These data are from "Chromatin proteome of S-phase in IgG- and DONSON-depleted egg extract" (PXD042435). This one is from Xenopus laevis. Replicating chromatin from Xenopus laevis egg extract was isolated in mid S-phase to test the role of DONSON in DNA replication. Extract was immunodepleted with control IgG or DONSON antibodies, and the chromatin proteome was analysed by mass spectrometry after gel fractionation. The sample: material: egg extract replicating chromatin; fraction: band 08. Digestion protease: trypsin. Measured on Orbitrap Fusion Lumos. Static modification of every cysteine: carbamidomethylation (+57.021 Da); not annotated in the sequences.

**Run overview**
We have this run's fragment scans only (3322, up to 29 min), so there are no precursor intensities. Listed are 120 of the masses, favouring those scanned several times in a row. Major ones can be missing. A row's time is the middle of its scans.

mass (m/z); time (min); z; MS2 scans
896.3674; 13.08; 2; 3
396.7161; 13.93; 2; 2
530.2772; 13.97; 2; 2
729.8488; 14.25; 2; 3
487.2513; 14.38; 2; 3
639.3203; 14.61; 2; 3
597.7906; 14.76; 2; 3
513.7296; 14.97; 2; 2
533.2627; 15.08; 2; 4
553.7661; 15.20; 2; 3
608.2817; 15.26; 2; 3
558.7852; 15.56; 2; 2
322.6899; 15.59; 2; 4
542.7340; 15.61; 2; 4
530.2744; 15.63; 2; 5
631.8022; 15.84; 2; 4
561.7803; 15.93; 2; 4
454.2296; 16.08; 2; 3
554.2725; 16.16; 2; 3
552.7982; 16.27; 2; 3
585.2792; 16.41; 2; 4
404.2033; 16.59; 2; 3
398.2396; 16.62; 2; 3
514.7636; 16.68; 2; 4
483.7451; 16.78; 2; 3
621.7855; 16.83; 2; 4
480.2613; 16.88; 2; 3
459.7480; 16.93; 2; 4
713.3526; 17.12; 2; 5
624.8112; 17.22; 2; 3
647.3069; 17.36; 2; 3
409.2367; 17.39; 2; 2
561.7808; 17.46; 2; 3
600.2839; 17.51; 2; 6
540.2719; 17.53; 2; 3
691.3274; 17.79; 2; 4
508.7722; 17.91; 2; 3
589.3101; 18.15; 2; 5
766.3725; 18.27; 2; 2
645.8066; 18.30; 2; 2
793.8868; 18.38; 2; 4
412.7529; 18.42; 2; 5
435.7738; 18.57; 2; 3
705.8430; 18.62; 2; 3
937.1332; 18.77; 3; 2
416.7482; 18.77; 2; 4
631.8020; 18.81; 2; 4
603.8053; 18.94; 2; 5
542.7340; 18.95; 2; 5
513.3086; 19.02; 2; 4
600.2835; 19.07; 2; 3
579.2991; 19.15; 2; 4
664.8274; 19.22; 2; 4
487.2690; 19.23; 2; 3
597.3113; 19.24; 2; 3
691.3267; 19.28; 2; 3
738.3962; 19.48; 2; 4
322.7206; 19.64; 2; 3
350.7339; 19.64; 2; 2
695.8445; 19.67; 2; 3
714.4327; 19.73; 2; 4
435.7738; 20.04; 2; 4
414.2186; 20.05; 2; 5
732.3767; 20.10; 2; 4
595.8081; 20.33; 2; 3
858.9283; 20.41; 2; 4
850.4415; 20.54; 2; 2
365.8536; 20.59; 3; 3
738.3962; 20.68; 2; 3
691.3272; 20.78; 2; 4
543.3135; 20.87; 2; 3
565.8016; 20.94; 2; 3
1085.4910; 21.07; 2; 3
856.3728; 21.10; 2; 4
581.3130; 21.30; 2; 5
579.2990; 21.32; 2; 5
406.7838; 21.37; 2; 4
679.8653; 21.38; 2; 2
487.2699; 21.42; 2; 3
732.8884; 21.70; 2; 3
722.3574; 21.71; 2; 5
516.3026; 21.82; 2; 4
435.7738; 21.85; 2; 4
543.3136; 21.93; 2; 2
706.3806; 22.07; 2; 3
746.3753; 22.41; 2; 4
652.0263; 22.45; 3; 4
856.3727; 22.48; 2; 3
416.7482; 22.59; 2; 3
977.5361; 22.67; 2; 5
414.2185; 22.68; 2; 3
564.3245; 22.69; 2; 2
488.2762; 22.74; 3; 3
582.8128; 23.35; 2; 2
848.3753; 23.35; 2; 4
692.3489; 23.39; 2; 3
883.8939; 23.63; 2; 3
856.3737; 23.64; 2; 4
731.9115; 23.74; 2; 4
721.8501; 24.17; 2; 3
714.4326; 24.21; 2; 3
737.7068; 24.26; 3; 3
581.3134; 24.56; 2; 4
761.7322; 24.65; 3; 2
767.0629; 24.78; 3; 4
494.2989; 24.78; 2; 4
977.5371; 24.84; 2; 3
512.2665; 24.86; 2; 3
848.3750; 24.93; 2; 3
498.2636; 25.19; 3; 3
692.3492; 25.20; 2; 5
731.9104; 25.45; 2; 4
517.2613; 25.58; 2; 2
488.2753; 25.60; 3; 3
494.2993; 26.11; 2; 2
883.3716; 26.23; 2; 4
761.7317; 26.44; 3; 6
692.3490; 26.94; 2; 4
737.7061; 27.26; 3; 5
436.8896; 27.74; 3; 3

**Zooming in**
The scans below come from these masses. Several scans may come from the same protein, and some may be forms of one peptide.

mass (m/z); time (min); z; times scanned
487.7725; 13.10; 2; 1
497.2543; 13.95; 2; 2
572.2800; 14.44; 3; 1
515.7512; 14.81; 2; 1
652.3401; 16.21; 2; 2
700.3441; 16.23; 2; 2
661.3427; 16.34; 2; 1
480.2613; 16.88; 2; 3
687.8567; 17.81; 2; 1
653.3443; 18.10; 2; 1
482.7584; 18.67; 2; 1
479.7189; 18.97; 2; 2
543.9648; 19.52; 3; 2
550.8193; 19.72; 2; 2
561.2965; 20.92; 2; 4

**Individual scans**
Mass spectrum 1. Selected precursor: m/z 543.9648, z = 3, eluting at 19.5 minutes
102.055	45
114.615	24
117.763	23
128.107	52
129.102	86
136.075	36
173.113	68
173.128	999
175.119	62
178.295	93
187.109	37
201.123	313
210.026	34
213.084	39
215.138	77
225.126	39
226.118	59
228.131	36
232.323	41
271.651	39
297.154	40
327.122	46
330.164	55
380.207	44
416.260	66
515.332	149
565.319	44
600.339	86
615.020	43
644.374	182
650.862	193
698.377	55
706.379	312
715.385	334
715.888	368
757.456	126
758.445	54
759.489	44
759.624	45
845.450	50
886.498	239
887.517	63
Top candidate: SLETANKELEVQIR
Assignment confidence: 0.99
Other possibilities: none found
From: Keratin, type I cytoskeletal 18-B (krt18-b, Q7SY65) (or a close relative)
Annotated peaks:
173.128  a2
715.888  y12 2+ isotope
715.385  y12 2+
201.123  b2
706.379  y12-H2O 2+
886.498  y7
650.862  y11 2+
644.374  y5
515.332  y4
757.456  y6
600.339  y10 2+
416.260  y3
175.119  y1
330.164  b3
102.055  imm. E

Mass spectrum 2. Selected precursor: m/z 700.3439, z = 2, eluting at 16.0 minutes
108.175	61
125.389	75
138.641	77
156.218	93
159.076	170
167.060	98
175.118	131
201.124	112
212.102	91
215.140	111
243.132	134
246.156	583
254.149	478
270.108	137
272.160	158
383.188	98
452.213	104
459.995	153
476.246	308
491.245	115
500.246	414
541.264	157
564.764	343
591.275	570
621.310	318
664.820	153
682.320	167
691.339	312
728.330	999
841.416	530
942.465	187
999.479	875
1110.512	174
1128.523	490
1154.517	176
Top candidate: ASLEGTLHDTEAR
Assignment confidence: 0.99
Other possibilities: none found
From: Keratin, type I cytoskeletal 18-B (krt18-b, Q7SY65) (or a close relative)
Annotated peaks:
728.330  y6
999.479  y9
246.156  y2
591.275  y5
841.416  y7
1128.523  y10
254.149  b3-H2O
500.246  y9 2+
564.764  y10 2+
621.310  y11 2+
691.339  precursor-H2O 2+
476.246  y4
942.465  y8
1154.517  b11
1110.512  y10-H2O
159.076  b2
272.160  b3
541.264  b6-H2O
664.820  y12 2+
243.132  int LE
175.118  y1
491.245  y9-H2O 2+
201.124  int SL
215.140  int TL
383.188  b4-H2O

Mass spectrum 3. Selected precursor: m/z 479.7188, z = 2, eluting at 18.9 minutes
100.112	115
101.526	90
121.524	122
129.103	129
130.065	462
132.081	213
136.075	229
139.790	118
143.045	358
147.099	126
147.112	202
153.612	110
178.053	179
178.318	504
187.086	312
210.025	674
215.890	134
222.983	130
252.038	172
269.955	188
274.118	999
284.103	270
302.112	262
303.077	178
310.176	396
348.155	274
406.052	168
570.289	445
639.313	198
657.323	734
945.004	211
Top candidate: DWSPYYK
Assignment confidence: 0.95
Other possibilities: none found
From: Keratin, type I cytoskeletal 18-B (krt18-b, Q7SY65) (or a close relative)
Annotated peaks:
274.118  a2
657.323  y5
570.289  y4
310.176  y2
348.155  int SPY
284.103  b2-H2O
302.112  b2
136.075  imm. Y
147.112  y1
639.313  y5-H2O
129.103  y1-H2O

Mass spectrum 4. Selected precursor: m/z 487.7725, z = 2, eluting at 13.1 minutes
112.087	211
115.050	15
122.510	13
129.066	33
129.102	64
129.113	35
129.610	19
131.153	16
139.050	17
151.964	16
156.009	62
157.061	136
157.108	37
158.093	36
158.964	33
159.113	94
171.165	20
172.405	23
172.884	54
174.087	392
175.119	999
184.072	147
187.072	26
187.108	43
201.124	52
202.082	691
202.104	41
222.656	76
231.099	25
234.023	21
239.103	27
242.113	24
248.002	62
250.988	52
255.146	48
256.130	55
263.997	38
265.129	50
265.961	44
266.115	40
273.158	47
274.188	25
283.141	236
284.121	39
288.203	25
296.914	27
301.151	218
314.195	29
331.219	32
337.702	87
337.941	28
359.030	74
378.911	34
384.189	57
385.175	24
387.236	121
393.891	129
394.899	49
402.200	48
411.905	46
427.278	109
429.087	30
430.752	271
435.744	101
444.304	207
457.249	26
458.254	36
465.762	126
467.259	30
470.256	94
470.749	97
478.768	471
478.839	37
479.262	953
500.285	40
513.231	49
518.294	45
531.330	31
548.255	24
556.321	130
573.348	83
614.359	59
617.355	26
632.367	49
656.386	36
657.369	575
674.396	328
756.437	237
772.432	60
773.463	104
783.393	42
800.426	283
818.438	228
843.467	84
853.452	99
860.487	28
Top candidate: NSVTELRR
Assignment confidence: 0.99
Other possibilities: none found
From: Keratin, type I cytoskeletal 18-B (krt18-b, Q7SY65) (or a close relative)
Annotated peaks:
175.119  y1
479.262  precursor-NH3 2+
202.082  b2
657.369  y5-NH3
478.768  precursor-H2O 2+
174.087  a2
674.396  y5
800.426  b7
430.752  y7 2+
756.437  y6-NH3
283.141  b3-H2O
301.151  b3
112.087  imm. R-NH3
444.304  y3
184.072  b2-H2O
556.321  y4-NH3
387.236  y6 2+
427.278  y3-NH3
773.463  y6
159.113  int SV-CO
337.702  y5 2+
843.467  y7-NH3
573.348  y4
772.432  a7
384.189  b4-H2O
201.124  int VT
513.231  b5-H2O
402.200  b4
273.158  a3
187.108  int SV
500.285  int TELR
284.121  b3-NH3
157.108  y1-H2O
656.386  y5-H2O
158.093  y1-NH3
129.113  imm. R
331.219  y2
314.195  y2-NH3
231.099  int TE
385.175  b4-NH3

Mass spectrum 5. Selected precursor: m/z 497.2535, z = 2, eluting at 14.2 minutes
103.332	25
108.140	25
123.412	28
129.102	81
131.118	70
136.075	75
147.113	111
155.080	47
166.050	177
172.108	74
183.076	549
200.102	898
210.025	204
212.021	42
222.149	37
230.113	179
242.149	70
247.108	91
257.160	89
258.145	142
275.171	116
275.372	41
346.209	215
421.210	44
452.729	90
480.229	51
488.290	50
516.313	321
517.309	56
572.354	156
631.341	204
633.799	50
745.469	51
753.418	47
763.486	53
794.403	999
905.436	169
Top candidate: AQYDGLAQK
Assignment confidence: 0.99
Other possibilities: none found
From: Keratin, type I cytoskeletal 18-B (krt18-b, Q7SY65) (or a close relative)
Annotated peaks:
794.403  y7
200.102  b2
183.076  b2-NH3
516.313  y5
346.209  y3
631.341  y6
905.436  y8-NH3
258.145  y2-NH3
275.171  y2
147.113  y1
452.729  y8-H2O 2+
257.160  y2-H2O
129.102  y1-H2O
136.075  imm. Y
172.108  a2
242.149  int GLA

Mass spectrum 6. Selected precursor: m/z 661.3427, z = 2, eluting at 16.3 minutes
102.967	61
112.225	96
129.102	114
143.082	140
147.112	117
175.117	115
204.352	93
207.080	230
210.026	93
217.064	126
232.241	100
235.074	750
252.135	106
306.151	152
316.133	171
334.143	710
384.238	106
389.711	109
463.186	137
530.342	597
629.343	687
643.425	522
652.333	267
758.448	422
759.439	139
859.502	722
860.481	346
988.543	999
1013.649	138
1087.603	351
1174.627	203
Top candidate: M(ox)SVETDIGGLRK
Assignment confidence: 0.99
Other possibilities: none found
From: Keratin, type I cytoskeletal 18-B (krt18-b, Q7SY65) (or a close relative)
Annotated peaks:
988.543  y9
235.074  b2
859.502  y8
334.143  b3
629.343  precursor-CH4SO 2+
530.342  y5
643.425  y6
758.448  y7
1087.603  y10
652.333  precursor-H2O 2+
207.080  a2
1174.627  y11
316.133  b3-H2O
306.151  a3
463.186  b4
217.064  b2-H2O
147.112  y1
129.102  y1-H2O
384.238  int GGLR

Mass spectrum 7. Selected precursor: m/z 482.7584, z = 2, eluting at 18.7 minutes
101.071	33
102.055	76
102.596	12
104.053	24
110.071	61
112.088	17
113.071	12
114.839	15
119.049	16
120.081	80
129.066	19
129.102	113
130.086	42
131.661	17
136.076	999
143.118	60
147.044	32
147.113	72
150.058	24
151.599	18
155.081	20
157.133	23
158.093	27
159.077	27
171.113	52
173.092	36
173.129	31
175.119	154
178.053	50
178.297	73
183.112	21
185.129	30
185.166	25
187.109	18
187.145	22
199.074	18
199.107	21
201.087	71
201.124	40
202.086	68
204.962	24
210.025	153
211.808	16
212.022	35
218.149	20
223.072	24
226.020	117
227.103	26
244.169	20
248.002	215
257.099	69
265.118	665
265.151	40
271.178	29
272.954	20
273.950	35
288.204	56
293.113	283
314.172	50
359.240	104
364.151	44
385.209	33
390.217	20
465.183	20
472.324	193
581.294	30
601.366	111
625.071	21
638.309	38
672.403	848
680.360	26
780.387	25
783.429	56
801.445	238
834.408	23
Top candidate: YEAELAIR
Assignment confidence: 0.99
Other possibilities: none found
From: Keratin, type I cytoskeletal 18-B (krt18-b, Q7SY65) (or a close relative)
Annotated peaks:
136.076  imm. Y
672.403  y6
265.118  a2
293.113  b2
801.445  y7
472.324  y4
175.119  y1
601.366  y5
359.240  y3
102.055  imm. E
201.087  int EA
783.429  y7-H2O
288.204  y2
314.172  int AEL
364.151  b3
173.092  int EA-CO
385.209  int AELA
185.129  int LA
271.178  y2-NH3
158.093  y1-NH3
157.133  int LA-CO
112.088  imm. R-NH3

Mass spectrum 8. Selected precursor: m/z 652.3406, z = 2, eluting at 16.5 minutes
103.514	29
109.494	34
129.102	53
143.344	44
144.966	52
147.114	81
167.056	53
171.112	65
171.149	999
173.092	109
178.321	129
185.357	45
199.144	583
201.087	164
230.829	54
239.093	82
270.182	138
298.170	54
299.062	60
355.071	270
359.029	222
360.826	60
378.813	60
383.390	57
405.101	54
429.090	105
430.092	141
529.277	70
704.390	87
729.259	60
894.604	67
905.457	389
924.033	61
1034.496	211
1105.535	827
Top candidate: VVAESNDTEVLK
Assignment confidence: 0.90
Other possibilities: none found
From: Keratin, type I cytoskeletal 18-B (krt18-b, Q7SY65) (or a close relative)
Annotated peaks:
171.149  a2
1105.535  y10
199.144  b2
905.457  y8
1034.496  y9
201.087  int AE
270.182  b3
173.092  int AE-CO
704.390  y6
147.114  y1
171.112  int VA
129.102  y1-H2O

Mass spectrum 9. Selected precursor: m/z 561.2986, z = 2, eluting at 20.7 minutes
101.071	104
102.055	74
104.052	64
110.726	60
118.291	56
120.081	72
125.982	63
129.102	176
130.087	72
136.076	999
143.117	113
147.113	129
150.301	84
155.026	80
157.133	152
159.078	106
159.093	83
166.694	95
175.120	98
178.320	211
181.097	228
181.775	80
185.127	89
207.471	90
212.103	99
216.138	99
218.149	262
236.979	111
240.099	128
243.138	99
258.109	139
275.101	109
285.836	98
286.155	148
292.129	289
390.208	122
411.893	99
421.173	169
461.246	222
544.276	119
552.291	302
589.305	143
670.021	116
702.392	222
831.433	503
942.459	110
Top candidate: no reliable match

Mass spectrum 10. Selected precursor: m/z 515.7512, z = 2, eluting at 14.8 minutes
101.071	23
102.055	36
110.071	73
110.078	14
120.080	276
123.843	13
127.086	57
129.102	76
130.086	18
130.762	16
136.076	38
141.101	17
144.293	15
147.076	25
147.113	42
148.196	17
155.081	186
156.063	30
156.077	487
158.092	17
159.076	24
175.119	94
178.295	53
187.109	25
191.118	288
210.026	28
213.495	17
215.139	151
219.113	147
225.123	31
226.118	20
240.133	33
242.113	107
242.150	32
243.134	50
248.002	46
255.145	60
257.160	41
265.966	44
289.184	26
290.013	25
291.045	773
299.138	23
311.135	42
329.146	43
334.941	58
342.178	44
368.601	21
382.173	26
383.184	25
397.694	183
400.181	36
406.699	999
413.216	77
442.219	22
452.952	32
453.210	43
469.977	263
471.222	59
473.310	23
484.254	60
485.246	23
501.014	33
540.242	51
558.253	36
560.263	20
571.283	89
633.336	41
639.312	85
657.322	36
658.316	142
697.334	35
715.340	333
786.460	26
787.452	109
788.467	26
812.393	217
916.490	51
Top candidate: FAPGSSAASVH
Assignment confidence: 0.99
Other possibilities: none found
From: Keratin, type I cytoskeletal 18-B (krt18-b, Q7SY65) (or a close relative)
Annotated peaks:
406.699  y9 2+
156.077  y1
715.340  y8
191.118  a2
120.080  imm. F
812.393  y9
155.081  int PG
397.694  y9-H2O 2+
219.113  b2
658.316  y7
242.113  int PGS
571.283  y6
413.216  y4
110.071  imm. H
484.254  y5
255.145  y2
471.222  int PGSSAA
127.086  int PG-CO
342.178  y3
329.146  int PGSS
400.181  int PGSSA
697.334  y8-H2O
187.109  int SV
159.076  int SA
442.219  y10 2+
226.118  int APG

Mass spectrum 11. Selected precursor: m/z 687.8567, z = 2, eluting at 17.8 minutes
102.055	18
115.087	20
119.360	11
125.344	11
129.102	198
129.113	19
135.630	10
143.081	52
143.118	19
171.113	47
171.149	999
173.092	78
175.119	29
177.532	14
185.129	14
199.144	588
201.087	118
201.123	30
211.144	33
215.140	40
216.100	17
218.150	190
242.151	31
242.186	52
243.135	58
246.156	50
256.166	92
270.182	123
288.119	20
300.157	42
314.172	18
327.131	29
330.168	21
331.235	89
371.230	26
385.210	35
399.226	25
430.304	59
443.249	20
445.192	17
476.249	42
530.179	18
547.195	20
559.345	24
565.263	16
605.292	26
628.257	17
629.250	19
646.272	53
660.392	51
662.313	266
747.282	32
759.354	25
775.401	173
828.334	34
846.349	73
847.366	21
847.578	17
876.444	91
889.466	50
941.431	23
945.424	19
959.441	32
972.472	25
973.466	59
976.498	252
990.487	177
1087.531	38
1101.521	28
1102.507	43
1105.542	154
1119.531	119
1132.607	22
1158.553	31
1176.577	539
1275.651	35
Compared with scan 8, this peptide measures about 71.03 Da heavier. Recurring here: scan 8's b2 and b3. Moved by the same mass: scan 8's y1 to 218.150 (y2 here), y8 to 976.498 (y9 here), y9 to 1105.542 (y10 here), y10 to 1176.577 (y11 here).
Top candidate: VVAESNDTEVLKA
Assignment confidence: 0.99
Other possibilities: none found
From: Keratin, type I cytoskeletal 18-B (krt18-b, Q7SY65) (or a close relative)
Annotated peaks:
171.149  a2
199.144  b2
1176.577  y11
976.498  y9
218.150  y2
1105.542  y10
270.182  b3
201.087  int AE
331.235  y3
173.092  int AE-CO
430.304  y4
242.186  a3
660.392  y6
889.466  y8
171.113  int VA
300.157  int VAE
1087.531  y10-H2O
1275.651  y12
201.123  y2-NH3
371.230  a4
399.226  b4
559.345  y5
330.168  int TEV
288.119  int AES
443.249  int TEVL
143.118  int VA-CO
945.424  b9
102.055  imm. E
445.192  int DTEV
Another precursor seems to contribute: AALENTLGETEAR, charge 2, m/z 687.85; its peaks: b2 143.081, y1 175.119, y2 246.156, b3 256.166, b4 385.210, y4 476.249, y5 605.292, y6 662.313, y7 775.401, y8 876.444, y9 990.487, y10 1119.531

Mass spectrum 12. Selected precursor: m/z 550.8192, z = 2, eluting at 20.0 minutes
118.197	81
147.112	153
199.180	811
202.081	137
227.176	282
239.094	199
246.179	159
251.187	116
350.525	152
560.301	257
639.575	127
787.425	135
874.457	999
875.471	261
Top candidate: LLSNIAQDVK
Assignment confidence: 0.99
Other possibilities: none found
From: Protein disulfide-isomerase A5 (pdia5.S, A0A8J0TST0)
Annotated peaks:
874.457  y8
199.180  a2
227.176  b2
560.301  y5
246.179  y2
147.112  y1
202.081  int SN
787.425  y7

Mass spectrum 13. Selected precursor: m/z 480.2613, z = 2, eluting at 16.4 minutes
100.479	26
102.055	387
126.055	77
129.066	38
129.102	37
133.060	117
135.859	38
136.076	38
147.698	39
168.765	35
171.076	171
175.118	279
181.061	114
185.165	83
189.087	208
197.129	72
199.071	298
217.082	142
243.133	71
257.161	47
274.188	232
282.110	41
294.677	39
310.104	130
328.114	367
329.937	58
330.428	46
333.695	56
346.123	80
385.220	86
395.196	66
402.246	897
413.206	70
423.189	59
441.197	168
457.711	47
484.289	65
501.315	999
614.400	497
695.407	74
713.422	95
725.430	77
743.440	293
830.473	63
Top candidate: ESELVQVR
Assignment confidence: 0.99
Other possibilities: none found
From: Keratin, type I cytoskeletal 18-B (krt18-b, Q7SY65) (or a close relative)
Annotated peaks:
501.315  y4
402.246  y3
614.400  y5
102.055  a1
328.114  b3-H2O
199.071  b2-H2O
743.440  y6
175.118  y1
274.188  y2
189.087  a2
441.197  b4-H2O
217.082  b2
385.220  y3-NH3
346.123  b3
725.430  y6-H2O
243.133  int EL
484.289  y4-NH3
830.473  y7
257.161  y2-NH3

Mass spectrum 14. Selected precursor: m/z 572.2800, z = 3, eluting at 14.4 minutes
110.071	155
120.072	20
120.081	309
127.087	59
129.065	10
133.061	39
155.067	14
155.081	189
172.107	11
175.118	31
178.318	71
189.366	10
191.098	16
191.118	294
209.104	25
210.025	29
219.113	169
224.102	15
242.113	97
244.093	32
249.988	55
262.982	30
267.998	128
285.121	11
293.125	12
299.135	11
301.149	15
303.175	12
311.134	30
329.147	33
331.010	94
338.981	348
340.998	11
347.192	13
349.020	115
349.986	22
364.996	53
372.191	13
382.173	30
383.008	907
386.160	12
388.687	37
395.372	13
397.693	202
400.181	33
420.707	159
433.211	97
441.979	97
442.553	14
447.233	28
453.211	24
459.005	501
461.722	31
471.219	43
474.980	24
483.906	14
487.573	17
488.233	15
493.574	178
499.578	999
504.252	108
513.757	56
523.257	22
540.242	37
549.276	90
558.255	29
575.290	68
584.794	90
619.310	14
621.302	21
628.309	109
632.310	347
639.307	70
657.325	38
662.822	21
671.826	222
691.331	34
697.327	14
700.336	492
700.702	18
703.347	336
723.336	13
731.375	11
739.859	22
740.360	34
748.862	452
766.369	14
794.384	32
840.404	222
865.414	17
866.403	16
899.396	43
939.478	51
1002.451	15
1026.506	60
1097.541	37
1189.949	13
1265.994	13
Relative to scan 10, the neutral mass is about 684.33 Da heavier. Shared peaks include scan 10's b2. Shifted by that mass, divided by the ion's charge: that scan's y1 to 840.404 (y10 here), y2 to 939.478 (y11 here), y3 to 1026.506 (y12 here), y4 to 1097.541 (y13 here), y9 2+ to 748.862 (y18 2+ here).
Top candidate: FAPGSSAASVHAGAGGSGAR
Assignment confidence: 0.99
Other possibilities: none found
From: a variant or close relative of Keratin, type I cytoskeletal 18-B (krt18-b, Q7SY65)
Annotated peaks:
499.578  y18 3+
700.336  y17 2+
748.862  y18 2+
632.310  y8
703.347  y9
120.081  imm. F
191.118  a2
671.826  y16 2+
840.404  y10
155.081  int PG
219.113  b2
420.707  y10 2+
110.071  imm. H
628.309  y15 2+
504.252  y6
242.113  int PGS
549.276  y13 2+
584.794  y14 2+
575.290  y7
1026.506  y12
127.087  int PG-CO
513.757  y12 2+
939.478  y11
471.219  int PGSSAA
1097.541  y13
691.331  y17-H2O 2+
740.360  y18-H2O 2+ isotope
329.147  int PGSS
400.181  int PGSSA
175.118  y1
447.233  y5
209.104  int HA
523.257  y19 3+
739.859  y18-H2O 2+
662.822  y16-H2O 2+
224.102  int PGS-H2O
619.310  y15-H2O 2+
303.175  y3
129.065  int AG

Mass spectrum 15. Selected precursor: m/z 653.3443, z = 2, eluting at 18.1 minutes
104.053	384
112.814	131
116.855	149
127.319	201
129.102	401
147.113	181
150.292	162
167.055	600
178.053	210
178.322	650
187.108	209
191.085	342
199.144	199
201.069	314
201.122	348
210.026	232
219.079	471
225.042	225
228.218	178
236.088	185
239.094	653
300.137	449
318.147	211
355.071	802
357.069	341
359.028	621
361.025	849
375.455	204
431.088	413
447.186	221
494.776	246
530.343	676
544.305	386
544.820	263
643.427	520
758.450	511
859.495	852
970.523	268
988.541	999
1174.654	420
Relative to scan 6, the neutral mass is about 16.00 Da lighter. Recurring here: scan 6's y1, y5, y6, y7, y8 and y9. Shifted by that mass: that scan's b2 to 219.079, b3 to 318.147, b4 to 447.186.
Top candidate: MSVETDIGGLRK
Assignment confidence: 0.99
Other possibilities: none found
From: Keratin, type I cytoskeletal 18-B (krt18-b, Q7SY65) (or a close relative)
Annotated peaks:
988.541  y9
859.495  y8
530.343  y5
643.427  y6
758.450  y7
219.079  b2
300.137  b3-H2O
1174.654  y11
129.102  y1-H2O
544.305  y10 2+
104.053  imm. M
191.085  a2
201.069  b2-H2O
970.523  y9-H2O
494.776  y9 2+
447.186  b4
318.147  b3
187.108  int SV
147.113  y1

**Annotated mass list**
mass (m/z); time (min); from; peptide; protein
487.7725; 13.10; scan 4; NSVTELRR; krt18-b (or a close relative)
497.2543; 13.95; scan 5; AQYDGLAQK; krt18-b (or a close relative)
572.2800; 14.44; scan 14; FAPGSSAASVHAGAGGSGAR; a variant or close relative of krt18-b
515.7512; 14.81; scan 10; FAPGSSAASVH; krt18-b (or a close relative)
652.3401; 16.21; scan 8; VVAESNDTEVLK; krt18-b (or a close relative)
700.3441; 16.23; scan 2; ASLEGTLHDTEAR; krt18-b (or a close relative)
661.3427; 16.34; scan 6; M(ox)SVETDIGGLRK; krt18-b (or a close relative)
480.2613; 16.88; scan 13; ESELVQVR; krt18-b (or a close relative)
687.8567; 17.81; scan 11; VVAESNDTEVLKA; krt18-b (or a close relative)
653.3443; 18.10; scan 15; MSVETDIGGLRK; krt18-b (or a close relative)
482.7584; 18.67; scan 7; YEAELAIR; krt18-b (or a close relative)
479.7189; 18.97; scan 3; DWSPYYK; krt18-b (or a close relative)
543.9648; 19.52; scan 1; SLETANKELEVQIR; krt18-b (or a close relative)
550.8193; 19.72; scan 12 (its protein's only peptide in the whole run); LLSNIAQDVK; pdia5.S (rests on one peptide)
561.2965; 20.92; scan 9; unassigned; -

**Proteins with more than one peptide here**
- Scans 1, 2, 3, 4, 5, 6, 7, 8, 10, 11, 13, 14 and 15: 12 peptides of Keratin, type I cytoskeletal 18-B (krt18-b, Q7SY65) or of its close relatives.